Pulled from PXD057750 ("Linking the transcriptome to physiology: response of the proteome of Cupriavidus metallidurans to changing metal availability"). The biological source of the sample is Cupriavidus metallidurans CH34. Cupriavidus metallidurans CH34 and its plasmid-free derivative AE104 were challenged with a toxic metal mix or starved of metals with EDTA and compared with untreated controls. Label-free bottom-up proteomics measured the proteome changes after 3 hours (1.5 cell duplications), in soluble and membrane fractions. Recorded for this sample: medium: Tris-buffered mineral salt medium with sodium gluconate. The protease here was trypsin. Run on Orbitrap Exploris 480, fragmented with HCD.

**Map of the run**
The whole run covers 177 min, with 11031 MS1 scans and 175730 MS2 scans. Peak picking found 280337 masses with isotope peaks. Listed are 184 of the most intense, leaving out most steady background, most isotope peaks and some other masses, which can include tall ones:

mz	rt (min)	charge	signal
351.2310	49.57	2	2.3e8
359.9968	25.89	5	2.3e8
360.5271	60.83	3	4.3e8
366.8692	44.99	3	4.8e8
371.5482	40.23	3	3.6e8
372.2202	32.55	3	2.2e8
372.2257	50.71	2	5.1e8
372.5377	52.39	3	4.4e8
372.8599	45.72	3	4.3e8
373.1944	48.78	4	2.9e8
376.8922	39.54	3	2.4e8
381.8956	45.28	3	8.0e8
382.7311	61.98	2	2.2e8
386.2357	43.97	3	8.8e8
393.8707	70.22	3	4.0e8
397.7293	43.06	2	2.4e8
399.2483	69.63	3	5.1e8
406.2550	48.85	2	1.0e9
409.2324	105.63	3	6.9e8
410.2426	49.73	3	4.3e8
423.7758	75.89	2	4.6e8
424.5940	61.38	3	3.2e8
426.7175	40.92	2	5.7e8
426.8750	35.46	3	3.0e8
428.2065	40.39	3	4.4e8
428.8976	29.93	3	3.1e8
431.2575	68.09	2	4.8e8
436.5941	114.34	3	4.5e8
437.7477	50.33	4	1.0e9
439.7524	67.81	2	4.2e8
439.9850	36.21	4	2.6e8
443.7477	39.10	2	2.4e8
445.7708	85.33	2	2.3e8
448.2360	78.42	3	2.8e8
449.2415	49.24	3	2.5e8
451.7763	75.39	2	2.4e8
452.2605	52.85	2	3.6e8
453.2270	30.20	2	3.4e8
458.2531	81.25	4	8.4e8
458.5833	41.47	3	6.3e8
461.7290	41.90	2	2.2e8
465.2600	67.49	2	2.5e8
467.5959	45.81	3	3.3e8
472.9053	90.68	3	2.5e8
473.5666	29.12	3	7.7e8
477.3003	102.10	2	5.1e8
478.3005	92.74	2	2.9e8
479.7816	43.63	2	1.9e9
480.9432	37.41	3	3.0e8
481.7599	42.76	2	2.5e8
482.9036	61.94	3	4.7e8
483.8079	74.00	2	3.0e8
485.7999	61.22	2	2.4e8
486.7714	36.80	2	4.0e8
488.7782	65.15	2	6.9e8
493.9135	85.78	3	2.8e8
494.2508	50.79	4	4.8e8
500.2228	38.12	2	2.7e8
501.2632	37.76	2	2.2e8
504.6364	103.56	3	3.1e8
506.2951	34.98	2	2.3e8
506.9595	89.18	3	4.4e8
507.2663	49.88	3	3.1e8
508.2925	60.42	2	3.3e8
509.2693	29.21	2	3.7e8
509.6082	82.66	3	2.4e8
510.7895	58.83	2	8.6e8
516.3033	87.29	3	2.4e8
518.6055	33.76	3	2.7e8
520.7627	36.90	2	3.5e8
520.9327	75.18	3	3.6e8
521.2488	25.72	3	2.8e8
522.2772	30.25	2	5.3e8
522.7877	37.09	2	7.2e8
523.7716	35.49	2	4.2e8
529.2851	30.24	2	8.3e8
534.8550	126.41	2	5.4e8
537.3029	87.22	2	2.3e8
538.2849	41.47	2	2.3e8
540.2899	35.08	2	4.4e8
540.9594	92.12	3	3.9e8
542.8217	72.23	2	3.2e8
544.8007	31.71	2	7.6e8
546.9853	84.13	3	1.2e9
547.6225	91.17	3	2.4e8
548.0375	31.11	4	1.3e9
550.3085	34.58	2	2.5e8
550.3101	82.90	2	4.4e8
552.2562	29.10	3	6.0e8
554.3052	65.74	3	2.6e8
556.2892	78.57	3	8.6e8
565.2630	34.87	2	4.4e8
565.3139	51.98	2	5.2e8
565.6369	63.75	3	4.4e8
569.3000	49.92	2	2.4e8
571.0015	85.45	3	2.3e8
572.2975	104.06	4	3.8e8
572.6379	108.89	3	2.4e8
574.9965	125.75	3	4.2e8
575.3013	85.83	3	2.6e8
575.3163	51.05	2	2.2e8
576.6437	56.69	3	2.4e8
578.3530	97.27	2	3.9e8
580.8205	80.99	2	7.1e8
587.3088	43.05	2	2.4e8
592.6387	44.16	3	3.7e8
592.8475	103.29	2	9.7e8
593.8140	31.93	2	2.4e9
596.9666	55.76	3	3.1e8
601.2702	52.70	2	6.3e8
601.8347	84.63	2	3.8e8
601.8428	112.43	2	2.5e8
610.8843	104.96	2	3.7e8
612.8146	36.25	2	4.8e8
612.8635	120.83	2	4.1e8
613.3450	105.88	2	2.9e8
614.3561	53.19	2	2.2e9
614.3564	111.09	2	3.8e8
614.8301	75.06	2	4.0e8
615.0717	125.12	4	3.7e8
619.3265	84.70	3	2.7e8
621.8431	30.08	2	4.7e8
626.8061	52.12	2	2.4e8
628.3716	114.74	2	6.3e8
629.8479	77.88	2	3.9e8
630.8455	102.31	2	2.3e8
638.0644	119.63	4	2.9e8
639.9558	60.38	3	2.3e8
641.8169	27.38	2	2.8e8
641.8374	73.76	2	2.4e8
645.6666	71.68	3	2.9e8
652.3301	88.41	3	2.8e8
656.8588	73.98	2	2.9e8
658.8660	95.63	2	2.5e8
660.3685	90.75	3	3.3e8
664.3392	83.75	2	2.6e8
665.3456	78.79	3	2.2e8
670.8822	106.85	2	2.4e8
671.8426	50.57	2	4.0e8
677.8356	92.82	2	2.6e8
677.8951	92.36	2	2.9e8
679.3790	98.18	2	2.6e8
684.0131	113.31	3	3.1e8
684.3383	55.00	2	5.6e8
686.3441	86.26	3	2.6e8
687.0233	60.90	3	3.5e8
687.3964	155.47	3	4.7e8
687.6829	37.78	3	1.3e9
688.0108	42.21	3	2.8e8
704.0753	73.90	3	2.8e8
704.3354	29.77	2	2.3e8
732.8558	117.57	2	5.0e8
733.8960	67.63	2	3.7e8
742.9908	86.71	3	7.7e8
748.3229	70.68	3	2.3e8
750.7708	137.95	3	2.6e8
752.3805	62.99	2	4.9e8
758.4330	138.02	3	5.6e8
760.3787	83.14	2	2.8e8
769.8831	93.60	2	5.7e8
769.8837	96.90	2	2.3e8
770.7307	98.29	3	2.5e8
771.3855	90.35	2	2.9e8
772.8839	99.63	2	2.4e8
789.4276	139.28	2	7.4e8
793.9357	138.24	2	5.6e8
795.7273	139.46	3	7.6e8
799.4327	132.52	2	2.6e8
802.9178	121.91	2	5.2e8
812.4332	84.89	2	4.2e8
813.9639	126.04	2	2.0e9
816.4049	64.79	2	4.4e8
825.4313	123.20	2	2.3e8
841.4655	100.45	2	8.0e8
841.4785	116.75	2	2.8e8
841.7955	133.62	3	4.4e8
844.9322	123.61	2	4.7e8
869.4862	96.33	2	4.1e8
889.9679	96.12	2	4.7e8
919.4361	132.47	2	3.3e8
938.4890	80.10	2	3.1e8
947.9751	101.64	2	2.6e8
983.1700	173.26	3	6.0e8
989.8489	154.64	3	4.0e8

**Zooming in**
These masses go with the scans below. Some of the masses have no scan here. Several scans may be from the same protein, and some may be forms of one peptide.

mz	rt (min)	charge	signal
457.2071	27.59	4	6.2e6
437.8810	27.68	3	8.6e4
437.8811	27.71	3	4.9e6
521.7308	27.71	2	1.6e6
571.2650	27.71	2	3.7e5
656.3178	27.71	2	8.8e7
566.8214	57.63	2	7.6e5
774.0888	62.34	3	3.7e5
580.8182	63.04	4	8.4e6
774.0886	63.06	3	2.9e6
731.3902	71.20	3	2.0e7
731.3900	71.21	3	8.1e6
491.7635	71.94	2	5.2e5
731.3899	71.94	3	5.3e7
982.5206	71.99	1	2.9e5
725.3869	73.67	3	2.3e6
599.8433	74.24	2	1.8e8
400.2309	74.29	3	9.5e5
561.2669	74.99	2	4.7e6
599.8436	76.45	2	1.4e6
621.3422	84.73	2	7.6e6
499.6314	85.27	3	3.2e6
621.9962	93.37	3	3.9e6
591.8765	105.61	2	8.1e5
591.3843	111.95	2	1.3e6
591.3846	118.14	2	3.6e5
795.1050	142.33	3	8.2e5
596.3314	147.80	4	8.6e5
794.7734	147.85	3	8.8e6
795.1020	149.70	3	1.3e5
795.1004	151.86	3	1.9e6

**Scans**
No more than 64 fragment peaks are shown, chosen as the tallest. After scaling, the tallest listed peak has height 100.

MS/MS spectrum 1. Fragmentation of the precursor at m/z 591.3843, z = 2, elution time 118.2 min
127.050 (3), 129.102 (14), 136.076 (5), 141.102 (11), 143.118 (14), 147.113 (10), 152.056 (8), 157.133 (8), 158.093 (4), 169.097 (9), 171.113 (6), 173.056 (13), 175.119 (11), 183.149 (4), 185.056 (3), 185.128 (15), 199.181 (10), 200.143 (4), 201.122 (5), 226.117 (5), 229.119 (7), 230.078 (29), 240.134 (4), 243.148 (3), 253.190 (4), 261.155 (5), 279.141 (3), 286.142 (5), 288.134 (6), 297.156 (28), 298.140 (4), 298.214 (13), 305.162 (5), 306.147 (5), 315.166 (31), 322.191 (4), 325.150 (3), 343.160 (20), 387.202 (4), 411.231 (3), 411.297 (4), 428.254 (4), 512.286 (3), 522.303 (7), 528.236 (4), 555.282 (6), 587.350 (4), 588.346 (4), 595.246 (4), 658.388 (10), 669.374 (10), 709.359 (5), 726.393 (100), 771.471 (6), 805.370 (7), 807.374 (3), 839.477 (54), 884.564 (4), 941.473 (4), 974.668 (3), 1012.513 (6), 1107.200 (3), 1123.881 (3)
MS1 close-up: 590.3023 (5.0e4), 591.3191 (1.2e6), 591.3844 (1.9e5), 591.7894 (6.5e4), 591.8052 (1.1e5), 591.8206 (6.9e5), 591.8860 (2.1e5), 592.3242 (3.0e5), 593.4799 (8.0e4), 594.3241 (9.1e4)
Peak annotations: 147.113 = y1 +K, 587.350 = y6, 658.388 = y7 +A, 771.471 = y8 +L, 884.564 = y9 +L, 185.128 = b2 +AL, 298.214 = b3 +L, 411.297 = b4 +L, 129.102 = y1-H2O, 157.133 = a2
Proposed sequence: ALLLLAAQGAIK (prob. 0.90)
From: Lipoprotein (metQ, Q1LDX5)
Apparently also in the isolation window: GDGLIGFTVFR/2 at m/z 591.32, with 173.056 = b2, 175.119 = y1, 230.078 = b3, 343.160 = b4, 522.303 = y4, 669.374 = y5, 726.393 = y6, 839.477 = y7

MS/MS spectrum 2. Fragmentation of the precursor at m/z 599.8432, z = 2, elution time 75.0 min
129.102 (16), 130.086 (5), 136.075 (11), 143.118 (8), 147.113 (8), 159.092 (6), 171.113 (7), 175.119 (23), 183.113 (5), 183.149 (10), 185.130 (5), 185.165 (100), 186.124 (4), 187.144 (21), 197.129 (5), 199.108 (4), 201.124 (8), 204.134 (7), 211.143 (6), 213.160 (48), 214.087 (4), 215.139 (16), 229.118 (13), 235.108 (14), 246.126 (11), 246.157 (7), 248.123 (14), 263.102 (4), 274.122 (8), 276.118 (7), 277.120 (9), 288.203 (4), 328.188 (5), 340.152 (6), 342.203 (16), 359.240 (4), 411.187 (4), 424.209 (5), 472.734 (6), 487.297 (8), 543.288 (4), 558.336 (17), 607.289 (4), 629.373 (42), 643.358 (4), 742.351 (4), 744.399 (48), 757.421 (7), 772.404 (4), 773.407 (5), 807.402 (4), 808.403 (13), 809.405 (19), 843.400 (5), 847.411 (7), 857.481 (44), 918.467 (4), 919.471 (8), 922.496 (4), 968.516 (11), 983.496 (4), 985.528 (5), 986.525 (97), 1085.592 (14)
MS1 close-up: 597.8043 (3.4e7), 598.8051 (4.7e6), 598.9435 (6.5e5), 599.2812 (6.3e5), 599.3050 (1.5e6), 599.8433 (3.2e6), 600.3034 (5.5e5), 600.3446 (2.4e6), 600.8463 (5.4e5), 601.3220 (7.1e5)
Peak annotations: 175.119 = y1 +R, 246.157 = y2 +A, 359.240 = y3 +L, 487.297 = y4 +Q, 558.336 = y5 +A, 629.373 = y6 +A, 744.399 = y7 +D, 857.481 = y8 +L, 986.525 = y9 +E, 1085.592 = y10 +V, 213.160 = b2 +IV, 342.203 = b3 +E, 968.516 = y9-H2O, 185.165 = a2, 185.130 = internal LA, 201.124 = internal VE-CO, 229.118 = internal VE
Proposed sequence: IVELDAAQLAR (prob. 0.99)
From: Lipoprotein (metQ, Q1LDX5)

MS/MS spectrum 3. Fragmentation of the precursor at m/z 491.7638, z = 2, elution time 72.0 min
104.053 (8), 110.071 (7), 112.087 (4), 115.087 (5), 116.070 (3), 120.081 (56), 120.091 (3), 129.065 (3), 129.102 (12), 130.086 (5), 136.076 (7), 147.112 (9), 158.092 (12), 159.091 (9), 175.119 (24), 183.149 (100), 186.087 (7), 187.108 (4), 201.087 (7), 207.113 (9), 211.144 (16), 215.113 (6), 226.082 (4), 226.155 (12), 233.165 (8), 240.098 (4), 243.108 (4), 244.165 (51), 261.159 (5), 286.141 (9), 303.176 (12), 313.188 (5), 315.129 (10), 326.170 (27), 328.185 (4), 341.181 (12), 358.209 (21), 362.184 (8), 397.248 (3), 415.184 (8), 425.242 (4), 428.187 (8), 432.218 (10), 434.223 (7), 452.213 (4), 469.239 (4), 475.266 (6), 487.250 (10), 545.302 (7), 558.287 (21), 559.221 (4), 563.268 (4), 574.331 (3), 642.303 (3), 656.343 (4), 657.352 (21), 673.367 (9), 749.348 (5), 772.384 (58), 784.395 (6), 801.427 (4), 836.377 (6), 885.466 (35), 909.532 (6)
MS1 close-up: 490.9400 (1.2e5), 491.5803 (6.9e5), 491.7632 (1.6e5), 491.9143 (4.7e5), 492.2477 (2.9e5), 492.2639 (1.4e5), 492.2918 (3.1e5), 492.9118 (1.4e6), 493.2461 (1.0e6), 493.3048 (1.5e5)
Peak annotations: 147.112 = y1 +K, 244.165 = y2 +P, 358.209 = y3 +N, 487.250 = y4 +E, 558.287 = y5 +A, 657.352 = y6 +V, 772.384 = y7 +D, 885.466 = y8 +L, 211.144 = b2 +PL, 326.170 = b3 +D, 425.242 = b4 +V, 129.102 = y1-H2O, 130.086 = y1-NH3, 226.155 = y2-H2O, 341.181 = y3-NH3, 469.239 = y4-H2O, 183.149 = a2, 201.087 = internal AE, 286.141 = internal DVA, 315.129 = internal AEN, 328.185 = internal LDV, 415.184 = internal DVAE
Proposed sequence: PLDVAENPK (prob. 0.99)
From: Lipoprotein (metQ, Q1LDX5)

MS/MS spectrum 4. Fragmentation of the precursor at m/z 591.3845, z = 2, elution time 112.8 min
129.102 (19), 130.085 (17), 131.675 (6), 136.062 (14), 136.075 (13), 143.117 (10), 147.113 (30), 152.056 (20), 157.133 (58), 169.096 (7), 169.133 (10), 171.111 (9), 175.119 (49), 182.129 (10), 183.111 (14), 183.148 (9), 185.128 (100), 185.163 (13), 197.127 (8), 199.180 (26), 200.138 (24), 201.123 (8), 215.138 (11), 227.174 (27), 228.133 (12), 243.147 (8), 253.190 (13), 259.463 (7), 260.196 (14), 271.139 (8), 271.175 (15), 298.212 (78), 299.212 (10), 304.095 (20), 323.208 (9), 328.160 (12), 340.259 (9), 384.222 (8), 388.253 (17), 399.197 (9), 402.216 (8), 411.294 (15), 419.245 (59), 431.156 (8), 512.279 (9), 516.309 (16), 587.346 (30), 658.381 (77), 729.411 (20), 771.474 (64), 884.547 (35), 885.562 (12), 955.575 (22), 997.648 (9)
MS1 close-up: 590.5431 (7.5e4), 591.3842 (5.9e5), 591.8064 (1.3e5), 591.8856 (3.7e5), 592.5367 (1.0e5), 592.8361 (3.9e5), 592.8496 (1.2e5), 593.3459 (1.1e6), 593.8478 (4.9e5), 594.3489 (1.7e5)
Same precursor as scan 1, but 5 min earlier. Shared peaks include that scan's b2, b3, b4, y1, y6, y7, y8 and y9.
Peak annotations: 147.113 = y1 +K, 260.196 = y2 +I, 388.253 = y4 +GA, 516.309 = y5 +Q, 587.346 = y6 +A, 658.381 = y7 +A, 771.474 = y8 +L, 884.547 = y9 +L, 997.648 = y10 +L, 185.128 = b2 +AL, 298.212 = b3 +L, 411.294 = b4 +L, 129.102 = y1-H2O, 130.085 = y1-NH3, 157.133 = a2, 199.180 = internal LL-CO, 227.174 = internal LL, 271.139 = internal AAQ, 328.160 = internal AAQG, 340.259 = internal LLL, 384.222 = internal LAAQ
Proposed sequence: ALLLLAAQGAIK (prob. 0.99)
From: Lipoprotein (metQ, Q1LDX5)

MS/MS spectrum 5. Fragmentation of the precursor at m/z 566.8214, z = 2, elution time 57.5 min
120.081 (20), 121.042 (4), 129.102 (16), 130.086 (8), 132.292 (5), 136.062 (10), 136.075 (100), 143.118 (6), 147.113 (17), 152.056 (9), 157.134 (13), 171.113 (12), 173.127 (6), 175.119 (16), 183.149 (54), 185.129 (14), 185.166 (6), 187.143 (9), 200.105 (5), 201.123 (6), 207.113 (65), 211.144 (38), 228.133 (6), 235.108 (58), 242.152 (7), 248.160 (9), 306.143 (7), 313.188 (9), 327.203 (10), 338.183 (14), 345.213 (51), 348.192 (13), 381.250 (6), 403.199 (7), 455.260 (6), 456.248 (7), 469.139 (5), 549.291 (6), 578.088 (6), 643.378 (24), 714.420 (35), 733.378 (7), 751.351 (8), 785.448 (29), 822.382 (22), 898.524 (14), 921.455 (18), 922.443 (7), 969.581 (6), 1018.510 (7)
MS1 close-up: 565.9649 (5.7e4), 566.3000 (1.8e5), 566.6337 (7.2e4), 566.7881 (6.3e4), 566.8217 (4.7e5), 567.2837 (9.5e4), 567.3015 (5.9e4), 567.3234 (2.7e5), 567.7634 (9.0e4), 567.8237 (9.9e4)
Peak annotations: 147.113 = y1 +K, 248.160 = y2 +T, 345.213 = y3 +P, 643.378 = y6 +GLQ, 714.420 = y7 +A, 785.448 = y8 +A, 898.524 = y9 +L, 969.581 = y10 +A, 235.108 = b2 +YA, 348.192 = b3 +L, 129.102 = y1-H2O, 130.086 = y1-NH3, 327.203 = y3-H2O, 455.260 = y4-H2O, 456.248 = y4-NH3, 313.188 = y6-H2O++, 207.113 = a2, 143.118 = internal GL-CO, 157.134 = internal AL-CO, 171.113 = internal GL, 185.129 = internal AL, 200.105 = internal AAG, 242.152 = internal LQ, 136.075 = immonium Y
Proposed sequence: YALAAGLQPTK (prob. 0.99)
From: Lipoprotein (metQ, Q1LDX5)

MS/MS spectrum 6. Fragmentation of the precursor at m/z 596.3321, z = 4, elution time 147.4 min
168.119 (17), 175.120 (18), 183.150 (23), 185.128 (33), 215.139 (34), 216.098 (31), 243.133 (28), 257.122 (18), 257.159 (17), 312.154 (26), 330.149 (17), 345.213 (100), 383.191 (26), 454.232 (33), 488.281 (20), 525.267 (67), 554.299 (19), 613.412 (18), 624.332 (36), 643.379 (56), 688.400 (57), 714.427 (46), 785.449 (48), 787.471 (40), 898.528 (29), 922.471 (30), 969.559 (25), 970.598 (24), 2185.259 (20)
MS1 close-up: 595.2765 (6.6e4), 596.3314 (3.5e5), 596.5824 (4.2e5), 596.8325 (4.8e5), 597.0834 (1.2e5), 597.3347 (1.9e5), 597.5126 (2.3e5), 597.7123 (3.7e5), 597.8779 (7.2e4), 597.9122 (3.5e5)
Relative to scan 5, this peptide measures about 1249.67 Da heavier. Shared peaks include that scan's y3, y6, y7, y8, y9 and y10.
Peak annotations: 345.213 = y3 +PTK, 643.379 = y6 +GLQ, 714.427 = y7 +A, 785.449 = y8 +A, 898.528 = y9 +L, 969.559 = y10 +A, 185.128 = b2 +AL, 312.154 = internal PDV, 383.191 = internal PDVA, 454.232 = internal PDVAA, 525.267 = internal PDVAAA
Proposed sequence: ALPDVAAAVINTNYALAAGLQPTK (prob. 0.90)
From: Lipoprotein (metQ, Q1LDX5)

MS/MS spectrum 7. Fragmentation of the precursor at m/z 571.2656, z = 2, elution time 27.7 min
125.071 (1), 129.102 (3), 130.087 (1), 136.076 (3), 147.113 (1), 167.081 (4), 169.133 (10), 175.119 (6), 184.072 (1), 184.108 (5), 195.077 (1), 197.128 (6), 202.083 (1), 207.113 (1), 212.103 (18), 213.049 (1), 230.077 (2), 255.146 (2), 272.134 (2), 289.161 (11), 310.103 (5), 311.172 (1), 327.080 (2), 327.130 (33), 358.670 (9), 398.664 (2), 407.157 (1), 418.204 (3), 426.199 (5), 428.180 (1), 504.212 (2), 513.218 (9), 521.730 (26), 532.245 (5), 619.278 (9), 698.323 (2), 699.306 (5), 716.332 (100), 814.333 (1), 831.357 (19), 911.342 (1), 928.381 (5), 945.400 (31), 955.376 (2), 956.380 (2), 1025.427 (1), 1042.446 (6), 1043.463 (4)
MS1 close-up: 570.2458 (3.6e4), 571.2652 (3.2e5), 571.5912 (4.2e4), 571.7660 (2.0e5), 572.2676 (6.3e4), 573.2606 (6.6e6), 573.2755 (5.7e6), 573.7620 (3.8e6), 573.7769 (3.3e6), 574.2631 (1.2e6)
Peak annotations: 175.119 = y1 +R, 289.161 = y2 +N, 418.204 = y3 +E, 532.245 = y4 +N, 619.278 = y5 +S, 716.332 = y6 +P, 358.670 = y6++, 831.357 = y7 +D, 945.400 = y8 +N, 1042.446 = y9 +P, 521.730 = y9++, 197.128 = b2 +VP, 311.172 = b3 +N, 426.199 = b4 +D, 272.134 = y2-NH3, 698.323 = y6-H2O, 699.306 = y6-NH3, 814.333 = y7-NH3, 928.381 = y8-NH3, 1025.427 = y9-NH3, 513.218 = y9-NH3++, 169.133 = a2, 184.072 = internal SN-H2O, 184.108 = internal PN-CO, 202.083 = internal SN, 212.103 = internal PN, 230.077 = internal ND, 327.130 = internal PND, 428.180 = internal PSNE
Proposed sequence: VPNDPSNENR (prob. 0.99)
From: Lipoprotein (metQ, Q1LDX5)

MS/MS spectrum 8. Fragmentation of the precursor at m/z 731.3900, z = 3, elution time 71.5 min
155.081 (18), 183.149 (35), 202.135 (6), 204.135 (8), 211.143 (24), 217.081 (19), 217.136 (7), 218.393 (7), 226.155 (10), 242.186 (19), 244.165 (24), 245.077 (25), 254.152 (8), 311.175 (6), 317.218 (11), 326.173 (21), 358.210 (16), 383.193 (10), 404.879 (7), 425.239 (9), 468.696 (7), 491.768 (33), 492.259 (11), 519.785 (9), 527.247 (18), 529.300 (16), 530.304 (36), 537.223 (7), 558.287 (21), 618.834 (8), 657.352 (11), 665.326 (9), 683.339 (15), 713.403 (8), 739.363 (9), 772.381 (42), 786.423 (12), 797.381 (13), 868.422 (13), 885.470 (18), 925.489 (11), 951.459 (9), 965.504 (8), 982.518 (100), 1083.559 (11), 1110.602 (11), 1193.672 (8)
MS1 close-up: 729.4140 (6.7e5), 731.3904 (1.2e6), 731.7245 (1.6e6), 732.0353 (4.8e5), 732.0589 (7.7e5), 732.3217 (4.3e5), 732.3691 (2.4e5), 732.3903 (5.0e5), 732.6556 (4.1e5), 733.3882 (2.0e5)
Against scan 3, the neutral mass is about 1209.64 Da heavier. Shared peaks include that scan's y2, y3, y5, y6, y7 and y8.
Peak annotations: 244.165 = y2 +PK, 358.210 = y3 +N, 558.287 = y5 +AE, 657.352 = y6 +V, 772.381 = y7 +D, 885.470 = y8 +L, 982.518 = y9 +P, 491.768 = y9++, 1083.559 = y10 +T, 242.186 = b2 +LK, 519.785 = b11++, 226.155 = y2-H2O, 965.504 = y9-NH3, 155.081 = internal PG, 183.149 = internal PL-CO, 211.143 = internal PL, 217.081 = internal TN[Deamidated], 326.173 = internal PLD, 425.239 = internal PLDV, 527.247 = internal PGVGTN[Deamidated]
Proposed sequence: LKPGVGTN[Deamidated]GVNATPLDVAENPK (prob. 0.70); LKPGVGTNGVN[Deamidated]ATPLDVAENPK (prob. 0.15)
From: Lipoprotein (metQ, Q1LDX5)

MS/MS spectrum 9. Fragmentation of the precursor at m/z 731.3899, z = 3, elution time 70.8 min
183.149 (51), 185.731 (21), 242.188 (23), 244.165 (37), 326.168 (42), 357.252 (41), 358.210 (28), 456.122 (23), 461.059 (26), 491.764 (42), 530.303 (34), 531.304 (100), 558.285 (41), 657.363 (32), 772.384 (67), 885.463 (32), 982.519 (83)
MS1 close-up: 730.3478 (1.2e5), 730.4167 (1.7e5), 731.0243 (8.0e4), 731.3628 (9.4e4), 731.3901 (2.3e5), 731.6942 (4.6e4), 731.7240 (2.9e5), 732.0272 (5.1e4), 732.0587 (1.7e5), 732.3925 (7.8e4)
Relative to scan 3, the neutral mass is about 1209.63 Da heavier. The peaks in common include that scan's y2, y3, y5, y6, y7 and y8.
Peak annotations: 244.165 = y2 +PK, 358.210 = y3 +N, 558.285 = y5 +AE, 657.363 = y6 +V, 772.384 = y7 +D, 885.463 = y8 +L, 982.519 = y9 +P, 491.764 = y9++, 242.188 = b2 +LK
Proposed sequence: LKPGVGTN[Deamidated]GVNATPLDVAENPK (prob. 0.70); LKPGVGTNGVN[Deamidated]ATPLDVAENPK (prob. 0.20)
From: Lipoprotein (metQ, Q1LDX5)

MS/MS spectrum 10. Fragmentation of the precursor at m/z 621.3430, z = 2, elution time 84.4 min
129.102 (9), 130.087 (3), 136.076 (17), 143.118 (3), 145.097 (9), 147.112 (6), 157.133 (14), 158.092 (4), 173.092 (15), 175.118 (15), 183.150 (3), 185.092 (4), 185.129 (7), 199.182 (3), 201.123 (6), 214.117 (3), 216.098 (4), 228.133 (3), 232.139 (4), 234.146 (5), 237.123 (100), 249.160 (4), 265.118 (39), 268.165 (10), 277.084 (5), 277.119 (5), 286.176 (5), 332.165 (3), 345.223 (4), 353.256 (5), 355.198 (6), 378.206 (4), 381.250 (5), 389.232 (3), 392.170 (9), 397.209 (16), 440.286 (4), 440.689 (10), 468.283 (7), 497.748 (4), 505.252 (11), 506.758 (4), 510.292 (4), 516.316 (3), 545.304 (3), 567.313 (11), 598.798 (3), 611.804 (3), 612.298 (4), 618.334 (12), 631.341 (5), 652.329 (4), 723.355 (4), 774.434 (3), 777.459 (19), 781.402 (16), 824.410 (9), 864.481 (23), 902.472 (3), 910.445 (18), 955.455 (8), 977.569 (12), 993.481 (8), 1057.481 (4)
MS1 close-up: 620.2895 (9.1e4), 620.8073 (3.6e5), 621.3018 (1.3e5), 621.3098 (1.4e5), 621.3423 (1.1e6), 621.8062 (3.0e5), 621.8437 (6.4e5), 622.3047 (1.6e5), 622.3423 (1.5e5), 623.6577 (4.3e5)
Peak annotations: 147.112 = y1 +K, 234.146 = y2 +S, 397.209 = y3 +Y, 510.292 = y4 +I, 567.313 = y5 +G, 777.459 = y7 +PL, 389.232 = y7++, 864.481 = y8 +S, 977.569 = y9 +I, 265.118 = b2 +TY, 378.206 = b3 +I, 129.102 = y1-H2O, 130.087 = y1-NH3, 237.123 = a2, 185.092 = internal SP, 201.123 = internal IS, 268.165 = internal PLG, 355.198 = internal SPLG, 381.250 = internal PLGI, 136.076 = immonium Y
Proposed sequence: TYISPLGIYSK (prob. 0.99)
From: Lipoprotein (metQ, Q1LDX5)

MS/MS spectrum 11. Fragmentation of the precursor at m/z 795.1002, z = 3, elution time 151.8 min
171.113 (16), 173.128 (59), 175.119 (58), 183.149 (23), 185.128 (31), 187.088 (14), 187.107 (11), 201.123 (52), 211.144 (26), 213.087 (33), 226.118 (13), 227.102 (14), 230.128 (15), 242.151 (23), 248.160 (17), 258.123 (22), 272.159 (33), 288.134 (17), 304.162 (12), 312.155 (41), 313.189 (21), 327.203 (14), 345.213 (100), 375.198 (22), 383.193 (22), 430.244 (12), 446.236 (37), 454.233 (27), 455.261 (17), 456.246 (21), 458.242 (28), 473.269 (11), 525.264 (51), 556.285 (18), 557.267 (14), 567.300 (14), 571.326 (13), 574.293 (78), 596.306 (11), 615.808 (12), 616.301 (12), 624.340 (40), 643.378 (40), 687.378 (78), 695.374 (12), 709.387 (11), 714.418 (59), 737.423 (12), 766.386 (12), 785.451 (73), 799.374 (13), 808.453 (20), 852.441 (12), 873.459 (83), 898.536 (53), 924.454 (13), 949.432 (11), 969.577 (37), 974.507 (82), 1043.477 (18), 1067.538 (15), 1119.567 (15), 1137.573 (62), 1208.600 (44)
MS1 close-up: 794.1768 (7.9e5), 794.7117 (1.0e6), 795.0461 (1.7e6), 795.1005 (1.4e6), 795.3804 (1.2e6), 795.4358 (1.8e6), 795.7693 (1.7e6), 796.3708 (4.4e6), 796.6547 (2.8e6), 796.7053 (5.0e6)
Compared with scan 6, the neutral mass is about 0.98 Da heavier. Shared peaks include scan 6's b2, y3, y6, y7, y8, y9 and y10.
Peak annotations: 248.160 = y2 +TK, 345.213 = y3 +P, 473.269 = y4 +Q, 643.378 = y6 +GL, 714.418 = y7 +A, 785.451 = y8 +A, 898.536 = y9 +L, 969.577 = y10 +A, 185.128 = b2 +AL, 709.387 = b8, 808.453 = b9 +V, 327.203 = y3-H2O, 455.261 = y4-H2O, 456.246 = y4-NH3, 313.189 = y6-H2O++, 242.151 = internal VAA, 312.155 = internal PDV, 383.193 = internal PDVA, 525.264 = internal PDVAAA
Proposed sequence: ALPDVAAAVIN[Deamidated]TNYALAAGLQPTK (prob. 0.55); ALPDVAAAVINTN[Deamidated]YALAAGLQPTK (prob. 0.40)
The doubt is over which residue is modified.
From: Lipoprotein (metQ, Q1LDX5)

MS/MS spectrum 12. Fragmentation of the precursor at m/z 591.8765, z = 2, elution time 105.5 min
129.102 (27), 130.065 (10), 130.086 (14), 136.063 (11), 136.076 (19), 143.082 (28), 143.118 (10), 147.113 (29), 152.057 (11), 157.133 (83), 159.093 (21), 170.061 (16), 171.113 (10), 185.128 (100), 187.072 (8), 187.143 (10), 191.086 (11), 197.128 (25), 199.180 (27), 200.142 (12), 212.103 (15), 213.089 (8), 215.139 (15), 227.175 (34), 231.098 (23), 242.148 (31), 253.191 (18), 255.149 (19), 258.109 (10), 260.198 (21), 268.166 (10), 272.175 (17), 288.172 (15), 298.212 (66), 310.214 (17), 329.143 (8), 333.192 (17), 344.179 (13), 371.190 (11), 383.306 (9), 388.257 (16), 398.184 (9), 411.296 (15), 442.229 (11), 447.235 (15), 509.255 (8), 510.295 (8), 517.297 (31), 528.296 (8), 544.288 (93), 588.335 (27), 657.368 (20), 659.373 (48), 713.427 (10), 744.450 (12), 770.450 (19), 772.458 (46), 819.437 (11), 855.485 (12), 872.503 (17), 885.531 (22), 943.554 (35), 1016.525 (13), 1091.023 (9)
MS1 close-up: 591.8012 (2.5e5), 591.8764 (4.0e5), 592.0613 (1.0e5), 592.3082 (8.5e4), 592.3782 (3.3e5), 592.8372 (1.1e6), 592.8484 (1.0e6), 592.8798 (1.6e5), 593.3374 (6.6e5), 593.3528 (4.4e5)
Against scan 4, this peptide measures about 0.98 Da heavier. Recurring here: scan 4's b2, b3, b4, y1, y2 and y4. Moved by the same mass: that scan's y5 to 517.297, y6 to 588.335, y7 to 659.373, y8 to 772.458, y9 to 885.531.
Peak annotations: 147.113 = y1 +K, 260.198 = y2 +I, 388.257 = y4 +GA, 517.297 = y5 +Q[Deamidated], 588.335 = y6 +A, 659.373 = y7 +A, 772.458 = y8 +L, 885.531 = y9 +L, 185.128 = b2 +AL, 298.212 = b3 +L, 411.296 = b4 +L, 129.102 = y1-H2O, 130.086 = y1-NH3, 157.133 = a2, 242.148 = internal GAI, 258.109 = internal AQ[Deamidated]G, 329.143 = internal AAQ[Deamidated]G, 371.190 = internal Q[Deamidated]GAI
Proposed sequence: ALLLLAAQ[Deamidated]GAIK (prob. 0.99)
From: Lipoprotein (metQ, Q1LDX5)

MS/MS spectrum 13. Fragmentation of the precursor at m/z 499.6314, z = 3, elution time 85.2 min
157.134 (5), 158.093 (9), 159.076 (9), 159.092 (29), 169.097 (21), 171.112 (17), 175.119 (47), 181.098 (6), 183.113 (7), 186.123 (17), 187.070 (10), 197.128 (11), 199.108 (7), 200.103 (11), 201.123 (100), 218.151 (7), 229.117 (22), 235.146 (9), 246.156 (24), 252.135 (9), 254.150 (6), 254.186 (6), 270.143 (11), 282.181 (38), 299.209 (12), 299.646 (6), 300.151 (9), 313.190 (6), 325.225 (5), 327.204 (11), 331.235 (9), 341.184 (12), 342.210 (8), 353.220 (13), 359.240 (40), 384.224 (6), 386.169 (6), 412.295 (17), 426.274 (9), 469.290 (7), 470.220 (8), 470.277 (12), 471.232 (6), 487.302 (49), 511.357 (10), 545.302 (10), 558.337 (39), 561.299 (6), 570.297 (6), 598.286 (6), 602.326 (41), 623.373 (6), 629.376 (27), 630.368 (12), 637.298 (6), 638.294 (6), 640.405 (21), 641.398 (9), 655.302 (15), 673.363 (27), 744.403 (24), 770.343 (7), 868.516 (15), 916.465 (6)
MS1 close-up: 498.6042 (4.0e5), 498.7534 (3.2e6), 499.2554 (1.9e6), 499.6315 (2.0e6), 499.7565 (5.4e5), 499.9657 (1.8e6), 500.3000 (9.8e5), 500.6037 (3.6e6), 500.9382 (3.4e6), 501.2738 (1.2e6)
Relative to scan 2, the neutral mass is about 298.20 Da heavier. The peaks in common include that scan's y1, y2, y3, y4, y5, y6 and y7. Moved by the same mass: that scan's b2 to 511.357 (b4 here), b3 to 640.405 (b5 here).
Peak annotations: 175.119 = y1 +R, 246.156 = y2 +A, 359.240 = y3 +L, 487.302 = y4 +Q, 558.337 = y5 +A, 629.376 = y6 +A, 744.403 = y7 +D, 171.112 = b1 +[Carbamidomethyl]-L, 299.209 = b2 +K, 412.295 = b3 +I, 511.357 = b4 +V, 640.405 = b5 +E, 868.516 = b7 +LD, 470.277 = b8++ +A, 158.093 = y1-NH3, 342.210 = y3-NH3, 469.290 = y4-H2O, 282.181 = b2-NH3, 623.373 = b5-NH3, 159.076 = internal DA-CO, 187.070 = internal DA, 200.103 = internal AQ, 201.123 = internal VE-CO, 229.117 = internal VE, 313.190 = internal AQL, 384.224 = internal AAQL, 386.169 = internal DAAQ
Proposed sequence: [Carbamidomethyl]-LKIVELDAAQLAR (prob. 0.55); LK[Carbamidomethyl]IVELDAAQLAR (prob. 0.30)
The doubt is over which residue is modified.
From: Lipoprotein (metQ, Q1LDX5)

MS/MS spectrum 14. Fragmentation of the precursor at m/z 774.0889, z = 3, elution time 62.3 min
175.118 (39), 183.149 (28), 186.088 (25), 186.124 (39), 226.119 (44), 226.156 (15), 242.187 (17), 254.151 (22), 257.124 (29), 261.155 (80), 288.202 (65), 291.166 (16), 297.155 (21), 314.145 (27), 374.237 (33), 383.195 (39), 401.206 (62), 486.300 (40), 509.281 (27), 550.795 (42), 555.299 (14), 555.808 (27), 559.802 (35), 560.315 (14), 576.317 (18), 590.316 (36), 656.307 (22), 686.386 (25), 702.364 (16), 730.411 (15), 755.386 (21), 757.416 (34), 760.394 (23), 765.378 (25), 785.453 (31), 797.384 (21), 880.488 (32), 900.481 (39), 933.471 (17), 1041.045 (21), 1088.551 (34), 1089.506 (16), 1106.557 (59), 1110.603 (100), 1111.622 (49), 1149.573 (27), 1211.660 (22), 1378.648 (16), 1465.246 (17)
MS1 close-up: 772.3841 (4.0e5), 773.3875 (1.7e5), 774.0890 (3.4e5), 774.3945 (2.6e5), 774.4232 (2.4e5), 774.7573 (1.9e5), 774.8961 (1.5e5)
Peak annotations: 486.300 = y4, 686.386 = y6 +AE, 785.453 = y7 +V, 900.481 = y8 +D, 1110.603 = y10 +PL, 555.808 = y10++, 1211.660 = y11 +T, 242.187 = b2 +LK, 555.299 = b12++, 254.151 = internal PGV
Proposed sequence: LKPGVGTN[Deamidated]GVNATPLDVAENPKK (prob. 0.80); LKPGVGTNGVN[Deamidated]ATPLDVAENPKK (prob. 0.10)
From: Lipoprotein (metQ, Q1LDX5)

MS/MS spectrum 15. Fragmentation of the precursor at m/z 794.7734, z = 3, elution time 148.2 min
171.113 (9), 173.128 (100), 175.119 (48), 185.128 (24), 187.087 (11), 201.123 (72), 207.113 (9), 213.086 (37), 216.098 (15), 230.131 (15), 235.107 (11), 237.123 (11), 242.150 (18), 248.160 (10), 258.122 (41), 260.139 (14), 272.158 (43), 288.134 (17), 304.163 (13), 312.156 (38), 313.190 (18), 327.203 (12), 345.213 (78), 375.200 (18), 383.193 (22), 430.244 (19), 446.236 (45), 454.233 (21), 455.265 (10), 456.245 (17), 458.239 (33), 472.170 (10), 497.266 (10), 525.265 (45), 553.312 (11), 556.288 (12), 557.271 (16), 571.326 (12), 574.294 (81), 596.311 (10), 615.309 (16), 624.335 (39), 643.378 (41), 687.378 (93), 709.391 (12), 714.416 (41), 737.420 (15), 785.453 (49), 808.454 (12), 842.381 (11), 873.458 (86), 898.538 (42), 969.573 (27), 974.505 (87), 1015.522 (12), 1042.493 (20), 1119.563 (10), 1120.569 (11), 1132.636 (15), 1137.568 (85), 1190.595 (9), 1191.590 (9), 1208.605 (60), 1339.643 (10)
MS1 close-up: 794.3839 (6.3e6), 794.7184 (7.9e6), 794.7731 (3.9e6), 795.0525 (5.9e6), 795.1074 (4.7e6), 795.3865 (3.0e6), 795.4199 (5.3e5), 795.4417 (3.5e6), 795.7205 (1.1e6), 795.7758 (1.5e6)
Same neutral mass as scan 6, at another charge. Recurring here: that scan's b2, y3, y6, y7, y8, y9 and y10.
Peak annotations: 248.160 = y2 +TK, 345.213 = y3 +P, 643.378 = y6 +GLQ, 714.416 = y7 +A, 785.453 = y8 +A, 898.538 = y9 +L, 969.573 = y10 +A, 1132.636 = y11 +Y, 185.128 = b2 +AL, 709.391 = b8, 808.454 = b9 +V, 327.203 = y3-H2O, 455.265 = y4-H2O, 456.245 = y4-NH3, 313.190 = y6-H2O++, 242.150 = internal VAA, 312.156 = internal PDV, 383.193 = internal PDVA, 454.233 = internal PDVAA, 525.265 = internal PDVAAA
Proposed sequence: ALPDVAAAVINTNYALAAGLQPTK (prob. 0.90)
From: Lipoprotein (metQ, Q1LDX5)

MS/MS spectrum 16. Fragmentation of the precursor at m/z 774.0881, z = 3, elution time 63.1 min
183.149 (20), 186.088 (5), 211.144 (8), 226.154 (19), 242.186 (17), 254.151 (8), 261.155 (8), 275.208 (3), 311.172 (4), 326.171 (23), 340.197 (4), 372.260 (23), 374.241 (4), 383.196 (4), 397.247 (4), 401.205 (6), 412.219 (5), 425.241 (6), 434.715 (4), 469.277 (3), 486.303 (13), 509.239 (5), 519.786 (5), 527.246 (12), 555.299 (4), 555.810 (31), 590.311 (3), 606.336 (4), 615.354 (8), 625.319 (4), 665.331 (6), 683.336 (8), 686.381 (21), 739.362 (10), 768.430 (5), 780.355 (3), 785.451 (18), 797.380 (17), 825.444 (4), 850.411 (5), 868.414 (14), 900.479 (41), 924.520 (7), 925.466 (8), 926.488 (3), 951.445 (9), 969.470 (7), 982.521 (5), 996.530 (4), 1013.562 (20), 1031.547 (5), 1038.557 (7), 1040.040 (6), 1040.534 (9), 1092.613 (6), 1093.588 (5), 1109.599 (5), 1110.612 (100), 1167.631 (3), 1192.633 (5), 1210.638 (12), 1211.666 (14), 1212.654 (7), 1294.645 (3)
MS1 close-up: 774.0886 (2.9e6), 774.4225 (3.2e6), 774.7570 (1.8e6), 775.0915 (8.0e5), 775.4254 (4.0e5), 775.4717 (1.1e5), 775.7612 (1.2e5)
Peak annotations: 275.208 = y2 +KK, 372.260 = y3 +P, 486.303 = y4 +N, 615.354 = y5 +E, 686.381 = y6 +A, 785.451 = y7 +V, 900.479 = y8 +D, 1013.562 = y9 +L, 1110.612 = y10 +P, 555.810 = y10++, 1211.666 = y11 +T, 606.336 = y11++, 1040.040 = y21++, 242.186 = b2 +LK, 768.430 = b8, 825.444 = b9 +G, 924.520 = b10 +V, 1038.557 = b11 +N, 519.786 = b11++, 1109.599 = b12 +A, 555.299 = b12++, 1210.638 = b13 +T, 469.277 = y4-NH3, 996.530 = y9-NH3, 1092.613 = y10-H2O, 1093.588 = y10-NH3, 982.521 = y20-H2O++, 1192.633 = b13-H2O, 183.149 = internal PL-CO, 186.088 = internal NA, 211.144 = internal PL, 226.154 = internal KP, 254.151 = internal PGV, 311.172 = internal PGVG, 326.171 = internal PLD, 340.197 = internal NPK, 412.219 = internal PGVGT, 425.241 = internal PLDV, 527.246 = internal PGVGTN[Deamidated], 625.319 = internal PLDVAE, 1040.534 = y21++ M+1
Proposed sequence: LKPGVGTN[Deamidated]GVNATPLDVAENPKK (prob. 0.85)
From: Lipoprotein (metQ, Q1LDX5)

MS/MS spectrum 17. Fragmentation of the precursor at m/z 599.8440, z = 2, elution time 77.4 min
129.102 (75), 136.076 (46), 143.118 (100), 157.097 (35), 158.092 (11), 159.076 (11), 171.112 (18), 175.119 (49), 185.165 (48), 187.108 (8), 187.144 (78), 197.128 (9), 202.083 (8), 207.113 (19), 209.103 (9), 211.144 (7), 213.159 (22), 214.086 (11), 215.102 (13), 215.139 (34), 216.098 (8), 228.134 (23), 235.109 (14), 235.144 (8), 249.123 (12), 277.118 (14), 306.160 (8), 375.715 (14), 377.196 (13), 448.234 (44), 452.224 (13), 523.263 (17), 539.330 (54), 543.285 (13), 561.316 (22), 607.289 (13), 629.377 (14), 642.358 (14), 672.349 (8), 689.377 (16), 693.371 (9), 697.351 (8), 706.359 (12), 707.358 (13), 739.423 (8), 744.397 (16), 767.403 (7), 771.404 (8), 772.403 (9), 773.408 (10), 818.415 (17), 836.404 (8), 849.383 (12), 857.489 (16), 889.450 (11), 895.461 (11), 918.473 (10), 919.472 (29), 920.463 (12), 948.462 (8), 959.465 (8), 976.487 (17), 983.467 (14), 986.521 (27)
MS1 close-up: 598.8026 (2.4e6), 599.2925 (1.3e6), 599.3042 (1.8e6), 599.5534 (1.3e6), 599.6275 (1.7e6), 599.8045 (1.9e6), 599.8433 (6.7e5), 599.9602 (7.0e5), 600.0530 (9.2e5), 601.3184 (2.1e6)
The same precursor as scan 2, but 2 min later. The peaks in common include scan 2's b2, y1, y6, y7, y8 and y9.
Peak annotations: 175.119 = y1 +R, 629.377 = y6, 744.397 = y7 +D, 857.489 = y8 +L, 986.521 = y9 +E, 213.159 = b2 +IV, 158.092 = y1-NH3, 185.165 = a2
Proposed sequence: IVELDAAQLAR (prob. 0.99)
From: Lipoprotein (metQ, Q1LDX5)

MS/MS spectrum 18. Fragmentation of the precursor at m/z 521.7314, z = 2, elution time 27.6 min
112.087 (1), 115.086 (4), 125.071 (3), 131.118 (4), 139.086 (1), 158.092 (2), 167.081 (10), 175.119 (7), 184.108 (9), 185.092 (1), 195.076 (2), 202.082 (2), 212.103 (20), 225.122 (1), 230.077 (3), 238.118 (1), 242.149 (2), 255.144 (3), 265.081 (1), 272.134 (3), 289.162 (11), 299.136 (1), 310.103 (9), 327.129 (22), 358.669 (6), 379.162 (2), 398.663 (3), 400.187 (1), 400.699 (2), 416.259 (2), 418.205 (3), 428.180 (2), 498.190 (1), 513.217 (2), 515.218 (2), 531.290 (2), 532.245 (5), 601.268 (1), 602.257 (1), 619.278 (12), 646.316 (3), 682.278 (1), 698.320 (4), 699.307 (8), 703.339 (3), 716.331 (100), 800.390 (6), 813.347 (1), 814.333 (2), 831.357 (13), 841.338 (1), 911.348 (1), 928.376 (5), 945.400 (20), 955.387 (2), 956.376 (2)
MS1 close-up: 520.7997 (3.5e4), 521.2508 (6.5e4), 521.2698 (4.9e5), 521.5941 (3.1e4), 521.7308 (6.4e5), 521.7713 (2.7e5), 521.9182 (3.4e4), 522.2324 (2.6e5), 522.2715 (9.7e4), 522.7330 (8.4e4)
Against scan 7, the neutral mass is about 99.07 Da lighter. The two peak together, so the shorter may have broken off the longer in the ion source. Recurring here: scan 7's y2, y3, y4, y5, y6, y6++, y7 and y8. Shifted by that mass: scan 7's b3 to 212.103 (b2 here), b4 to 327.129 (b3 here).
Peak annotations: 175.119 = y1 +R, 289.162 = y2 +N, 418.205 = y3 +E, 532.245 = y4 +N, 619.278 = y5 +S, 716.331 = y6 +P, 358.669 = y6++, 831.357 = y7 +D, 945.400 = y8 +N, 212.103 = b2 +PN, 327.129 = b3 +D, 158.092 = y1-NH3, 272.134 = y2-NH3, 515.218 = y4-NH3, 601.268 = y5-H2O, 602.257 = y5-NH3, 698.320 = y6-H2O, 699.307 = y6-NH3, 813.347 = y7-H2O, 814.333 = y7-NH3, 928.376 = y8-NH3, 195.076 = b2-NH3, 310.103 = b3-NH3, 184.108 = a2, 299.136 = a3, 513.217 = precursor-NH3++, 167.081 = internal PS-H2O, 185.092 = internal PS, 202.082 = internal SN, 230.077 = internal ND, 428.180 = internal PSNE, 112.087 = immonium R-NH3
Proposed sequence: PNDPSNENR (prob. 0.99)
From: Lipoprotein (metQ, Q1LDX5)

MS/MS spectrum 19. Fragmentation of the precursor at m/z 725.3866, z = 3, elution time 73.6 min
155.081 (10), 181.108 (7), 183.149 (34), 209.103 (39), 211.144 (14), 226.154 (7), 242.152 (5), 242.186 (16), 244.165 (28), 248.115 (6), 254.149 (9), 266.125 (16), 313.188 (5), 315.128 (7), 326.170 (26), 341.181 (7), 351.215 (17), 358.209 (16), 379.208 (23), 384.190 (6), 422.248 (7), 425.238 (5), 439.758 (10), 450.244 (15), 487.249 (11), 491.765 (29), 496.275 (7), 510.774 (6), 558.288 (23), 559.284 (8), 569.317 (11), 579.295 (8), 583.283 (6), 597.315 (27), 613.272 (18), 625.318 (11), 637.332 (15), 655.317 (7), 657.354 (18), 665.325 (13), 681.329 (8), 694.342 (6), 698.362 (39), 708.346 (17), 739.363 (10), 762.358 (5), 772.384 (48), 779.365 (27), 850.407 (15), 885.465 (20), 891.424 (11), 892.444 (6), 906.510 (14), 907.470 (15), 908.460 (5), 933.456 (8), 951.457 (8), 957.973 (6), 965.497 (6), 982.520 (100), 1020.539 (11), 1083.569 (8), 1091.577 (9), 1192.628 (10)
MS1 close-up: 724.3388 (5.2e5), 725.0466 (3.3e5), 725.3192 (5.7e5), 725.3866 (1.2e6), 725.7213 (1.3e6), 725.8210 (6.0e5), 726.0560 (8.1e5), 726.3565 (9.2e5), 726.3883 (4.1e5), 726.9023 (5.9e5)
Compared with scan 3, this peptide measures about 1191.62 Da heavier. Recurring here: that scan's y2, y3, y4, y5, y6, y7 and y8.
Peak annotations: 244.165 = y2 +PK, 358.209 = y3 +N, 487.249 = y4 +E, 558.288 = y5 +A, 657.354 = y6 +V, 772.384 = y7 +D, 885.465 = y8 +L, 982.520 = y9 +P, 491.765 = y9++, 1083.569 = y10 +T, 242.186 = b2 +LK, 906.510 = b10, 1020.539 = b11 +N, 510.774 = b11++, 1091.577 = b12 +A, 1192.628 = b13 +T, 226.154 = y2-H2O, 341.181 = y3-NH3, 965.497 = y9-NH3, 957.973 = y20-H2O++, 254.149 = internal PGV, 315.128 = internal AEN, 326.170 = internal PLD, 384.190 = internal NATP, 425.238 = internal PLDV, 496.275 = internal PLDVA, 625.318 = internal PLDVAE
Proposed sequence: LKPGVGTN[Ammonia-loss]GVNATPLDVAENPK (prob. 0.60); LKPGVGTNGVN[Ammonia-loss]ATPLDVAENPK (prob. 0.05)
The doubt is over which residue is modified.
From: Lipoprotein (metQ, Q1LDX5), if the peptide is right

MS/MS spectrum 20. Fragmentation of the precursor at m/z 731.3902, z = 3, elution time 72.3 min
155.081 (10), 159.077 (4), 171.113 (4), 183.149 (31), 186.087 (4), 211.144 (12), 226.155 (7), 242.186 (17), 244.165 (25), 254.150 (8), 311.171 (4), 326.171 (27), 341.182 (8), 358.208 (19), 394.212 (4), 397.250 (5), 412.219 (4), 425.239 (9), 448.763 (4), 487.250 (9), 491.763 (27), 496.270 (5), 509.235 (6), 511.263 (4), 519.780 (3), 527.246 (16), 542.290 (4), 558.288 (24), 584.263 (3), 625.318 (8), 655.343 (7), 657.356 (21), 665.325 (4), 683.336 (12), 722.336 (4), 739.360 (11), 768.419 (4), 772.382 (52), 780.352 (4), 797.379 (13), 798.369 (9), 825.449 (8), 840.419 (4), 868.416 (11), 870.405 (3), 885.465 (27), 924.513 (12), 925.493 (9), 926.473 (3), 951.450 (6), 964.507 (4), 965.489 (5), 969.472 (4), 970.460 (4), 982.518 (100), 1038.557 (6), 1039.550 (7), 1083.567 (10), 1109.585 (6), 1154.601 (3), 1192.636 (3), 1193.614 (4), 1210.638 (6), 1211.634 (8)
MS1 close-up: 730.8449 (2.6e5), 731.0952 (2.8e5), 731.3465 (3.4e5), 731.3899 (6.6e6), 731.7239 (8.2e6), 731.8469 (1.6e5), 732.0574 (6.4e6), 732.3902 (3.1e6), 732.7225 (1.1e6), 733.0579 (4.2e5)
Relative to scan 16, this peptide measures about 128.09 Da lighter. Shared peaks include that scan's b2, b8, b9, b10, b11, b11++, b12 and b13. Shifted by that mass: that scan's y3 to 244.165 (y2 here), y4 to 358.208 (y3 here), y5 to 487.250 (y4 here), y6 to 558.288 (y5 here), y7 to 657.356 (y6 here).
Peak annotations: 244.165 = y2 +PK, 358.208 = y3 +N, 487.250 = y4 +E, 558.288 = y5 +A, 657.356 = y6 +V, 772.382 = y7 +D, 885.465 = y8 +L, 982.518 = y9 +P, 491.763 = y9++, 1083.567 = y10 +T, 542.290 = y10++, 1154.601 = y11 +A, 242.186 = b2 +LK, 768.419 = b8, 825.449 = b9 +G, 924.513 = b10 +V, 1038.557 = b11 +N, 519.780 = b11++, 1109.585 = b12 +A, 1210.638 = b13 +T, 226.155 = y2-H2O, 341.182 = y3-NH3, 964.507 = y9-H2O, 965.489 = y9-NH3, 840.419 = y17-H2O++, 511.263 = b11-NH3++, 1192.636 = b13-H2O, 1193.614 = b13-NH3, 155.081 = internal PG, 159.077 = internal GT, 171.113 = internal VA, 183.149 = internal PL-CO, 186.087 = internal NA, 211.144 = internal PL, 254.150 = internal PGV, 311.171 = internal PGVG, 326.171 = internal PLD, 412.219 = internal PGVGT, 425.239 = internal PLDV, 527.246 = internal PGVGTN[Deamidated], 625.318 = internal PLDVAE, 1211.634 = b13 M+1
Proposed sequence: LKPGVGTN[Deamidated]GVNATPLDVAENPK (prob. 0.90)
From: Lipoprotein (metQ, Q1LDX5)

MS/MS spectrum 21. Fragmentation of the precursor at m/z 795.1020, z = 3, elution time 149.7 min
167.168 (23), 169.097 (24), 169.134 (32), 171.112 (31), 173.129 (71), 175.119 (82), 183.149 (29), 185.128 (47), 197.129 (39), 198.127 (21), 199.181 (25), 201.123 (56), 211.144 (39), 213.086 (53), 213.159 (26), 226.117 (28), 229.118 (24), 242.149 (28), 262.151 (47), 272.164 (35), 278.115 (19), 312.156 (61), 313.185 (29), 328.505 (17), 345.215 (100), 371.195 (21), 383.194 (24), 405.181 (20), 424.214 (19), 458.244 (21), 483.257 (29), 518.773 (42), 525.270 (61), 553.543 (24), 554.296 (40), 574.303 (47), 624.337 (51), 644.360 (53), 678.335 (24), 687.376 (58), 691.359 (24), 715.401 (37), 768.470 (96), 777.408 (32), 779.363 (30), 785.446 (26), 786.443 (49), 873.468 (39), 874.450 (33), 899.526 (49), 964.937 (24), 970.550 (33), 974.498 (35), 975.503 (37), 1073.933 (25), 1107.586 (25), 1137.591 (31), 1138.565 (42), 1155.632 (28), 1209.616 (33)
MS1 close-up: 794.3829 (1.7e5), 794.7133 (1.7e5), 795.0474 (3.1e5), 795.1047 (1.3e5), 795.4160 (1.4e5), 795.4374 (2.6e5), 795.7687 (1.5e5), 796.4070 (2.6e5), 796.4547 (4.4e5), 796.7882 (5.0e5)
Against scan 6, this peptide measures about 0.98 Da heavier. Recurring here: that scan's b2 and y3. Shifted by that mass: scan 6's y6 to 644.360, y7 to 715.401, y8 to 786.443, y9 to 899.526, y10 to 970.550.
Peak annotations: 345.215 = y3 +PTK, 644.360 = y6 +GLQ[Deamidated], 715.401 = y7 +A, 786.443 = y8 +A, 899.526 = y9 +L, 970.550 = y10 +A, 624.337 = y12++ +NY, 873.468 = y17++, 185.128 = b2 +AL, 229.118 = y4-NH3++, 242.149 = internal VAA, 312.156 = internal PDV, 313.185 = internal VAAA, 371.195 = internal AGLQ[Deamidated], 383.194 = internal PDVA, 525.270 = internal PDVAAA
Proposed sequence: ALPDVAAAVINTNYALAAGLQ[Deamidated]PTK (prob. 0.85)
From: Lipoprotein (metQ, Q1LDX5)

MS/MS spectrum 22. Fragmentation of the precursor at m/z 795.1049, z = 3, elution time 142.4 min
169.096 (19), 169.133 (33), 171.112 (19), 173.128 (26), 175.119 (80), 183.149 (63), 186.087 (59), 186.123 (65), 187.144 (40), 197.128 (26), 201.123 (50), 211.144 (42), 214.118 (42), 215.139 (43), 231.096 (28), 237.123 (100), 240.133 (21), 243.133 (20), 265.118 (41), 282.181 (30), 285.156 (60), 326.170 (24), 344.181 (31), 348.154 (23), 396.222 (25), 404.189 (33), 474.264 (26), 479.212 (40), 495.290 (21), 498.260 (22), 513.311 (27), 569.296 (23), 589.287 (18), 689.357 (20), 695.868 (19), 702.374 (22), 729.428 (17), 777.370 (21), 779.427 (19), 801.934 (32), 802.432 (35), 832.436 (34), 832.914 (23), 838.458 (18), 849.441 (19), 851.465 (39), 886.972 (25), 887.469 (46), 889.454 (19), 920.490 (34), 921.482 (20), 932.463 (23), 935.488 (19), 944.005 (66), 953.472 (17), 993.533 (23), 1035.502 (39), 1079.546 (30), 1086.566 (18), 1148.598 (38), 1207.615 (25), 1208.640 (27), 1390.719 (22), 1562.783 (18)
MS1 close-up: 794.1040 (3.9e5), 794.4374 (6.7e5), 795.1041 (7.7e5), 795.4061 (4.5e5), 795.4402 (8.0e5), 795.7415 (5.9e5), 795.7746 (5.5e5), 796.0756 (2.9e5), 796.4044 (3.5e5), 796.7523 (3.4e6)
Peak annotations: 944.005 = y19++, 282.181 = b3 +ALP, 779.427 = y15-NH3++
Proposed sequence: ALPDVAAAVINTNYALAAGLQPTK picked at isotope +1 (prob. 0.25); VTVVPATEVITMDDPVEVALRK picked at isotope +1 (prob. 0.20)
Different peptides fit this precursor.
From: Lipoprotein (metQ, Q1LDX5), if the peptide is right

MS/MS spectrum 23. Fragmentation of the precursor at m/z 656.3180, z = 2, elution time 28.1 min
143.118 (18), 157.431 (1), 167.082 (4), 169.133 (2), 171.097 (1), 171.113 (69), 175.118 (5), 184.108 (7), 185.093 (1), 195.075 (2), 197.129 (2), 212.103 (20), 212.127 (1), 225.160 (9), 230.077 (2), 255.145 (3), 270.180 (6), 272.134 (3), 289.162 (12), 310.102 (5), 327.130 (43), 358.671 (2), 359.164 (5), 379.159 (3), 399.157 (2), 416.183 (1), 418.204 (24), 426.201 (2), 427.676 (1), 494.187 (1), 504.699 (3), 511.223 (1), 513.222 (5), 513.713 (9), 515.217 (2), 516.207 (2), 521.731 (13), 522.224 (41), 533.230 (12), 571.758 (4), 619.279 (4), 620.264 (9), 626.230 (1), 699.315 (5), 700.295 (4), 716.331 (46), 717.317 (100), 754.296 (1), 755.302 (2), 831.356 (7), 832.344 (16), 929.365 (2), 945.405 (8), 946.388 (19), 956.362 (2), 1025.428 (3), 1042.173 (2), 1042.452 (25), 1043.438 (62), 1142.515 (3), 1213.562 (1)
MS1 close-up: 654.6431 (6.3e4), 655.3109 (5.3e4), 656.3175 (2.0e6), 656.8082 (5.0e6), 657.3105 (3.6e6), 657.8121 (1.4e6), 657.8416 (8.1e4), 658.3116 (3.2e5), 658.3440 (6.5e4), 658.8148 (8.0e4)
Against scan 7, this peptide measures about 170.10 Da heavier. The two peak together, so the shorter may have broken off the longer in the ion source. Shared peaks include that scan's y3, y5, y6, y6++, y7, y8, y9 and y9++.
Peak annotations: 175.118 = y1 +R, 289.162 = y2 +N, 418.204 = y3 +E, 619.279 = y5 +SN, 716.331 = y6 +P, 358.671 = y6++, 831.356 = y7 +D, 416.183 = y7++, 945.405 = y8 +N, 1042.452 = y9 +P, 521.731 = y9++, 171.113 = b2 +VA, 270.180 = b3 +V, 272.134 = y2-NH3, 515.217 = y4-NH3, 1025.428 = y9-NH3, 513.222 = y9-NH3++, 143.118 = a2, 327.130 = internal PND, 426.201 = internal VPND
Proposed sequence: VAVPNDPSNENR (prob. 0.99)
From: Lipoprotein (metQ, Q1LDX5)

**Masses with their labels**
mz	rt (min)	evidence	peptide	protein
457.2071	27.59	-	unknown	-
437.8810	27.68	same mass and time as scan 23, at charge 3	VAVPNDPSNENR	metQ
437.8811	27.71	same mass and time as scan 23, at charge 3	VAVPNDPSNENR	metQ
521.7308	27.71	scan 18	PNDPSNENR	metQ
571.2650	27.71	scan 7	VPNDPSNENR	metQ
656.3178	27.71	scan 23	VAVPNDPSNENR	metQ
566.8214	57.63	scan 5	YALAAGLQPTK	metQ
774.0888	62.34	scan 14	LKPGVGTN[Deamidated]GVNATPLDVAENPKK (uncertain)	metQ
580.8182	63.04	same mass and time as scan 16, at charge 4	LKPGVGTN[Deamidated]GVNATPLDVAENPKK	metQ
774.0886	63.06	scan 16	LKPGVGTN[Deamidated]GVNATPLDVAENPKK	metQ
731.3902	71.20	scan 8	LKPGVGTN[Deamidated]GVNATPLDVAENPK (uncertain)	metQ
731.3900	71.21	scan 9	LKPGVGTN[Deamidated]GVNATPLDVAENPK (uncertain)	metQ
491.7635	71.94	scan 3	PLDVAENPK	metQ
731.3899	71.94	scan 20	LKPGVGTN[Deamidated]GVNATPLDVAENPK	metQ
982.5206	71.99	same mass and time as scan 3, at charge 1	PLDVAENPK	metQ
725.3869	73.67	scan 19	LKPGVGTN[Ammonia-loss]GVNATPLDVAENPK (uncertain)	metQ, if the peptide is right
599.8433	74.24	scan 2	IVELDAAQLAR	metQ
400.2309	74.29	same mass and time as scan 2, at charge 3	IVELDAAQLAR	metQ
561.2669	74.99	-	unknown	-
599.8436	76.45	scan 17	IVELDAAQLAR	metQ
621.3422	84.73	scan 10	TYISPLGIYSK	metQ
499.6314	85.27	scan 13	[Carbamidomethyl]-LKIVELDAAQLAR (site uncertain)	metQ
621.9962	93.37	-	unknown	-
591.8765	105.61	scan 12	ALLLLAAQ[Deamidated]GAIK	metQ
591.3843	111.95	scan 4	ALLLLAAQGAIK	metQ
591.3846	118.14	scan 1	ALLLLAAQGAIK	metQ
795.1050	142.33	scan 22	ALPDVAAAVINTNYALAAGLQPTK picked at isotope +1 (only a guess)	metQ, if the peptide is right
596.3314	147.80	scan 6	ALPDVAAAVINTNYALAAGLQPTK	metQ
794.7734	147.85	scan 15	ALPDVAAAVINTNYALAAGLQPTK	metQ
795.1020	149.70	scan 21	ALPDVAAAVINTNYALAAGLQ[Deamidated]PTK	metQ
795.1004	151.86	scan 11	ALPDVAAAVIN[Deamidated]TNYALAAGLQPTK (site uncertain)	metQ

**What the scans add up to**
- Scans 1, 2, 3, 4, 5, 6, 7, 8, 9, 10, 11, 12, 13, 14, 15, 16, 17, 18, 20, 21 and 23: 12 peptides of Lipoprotein (metQ, Q1LDX5). These scans cover residues 107-117 and 131-214 of its 270 residues. Scans 19 and 22 may belong here too.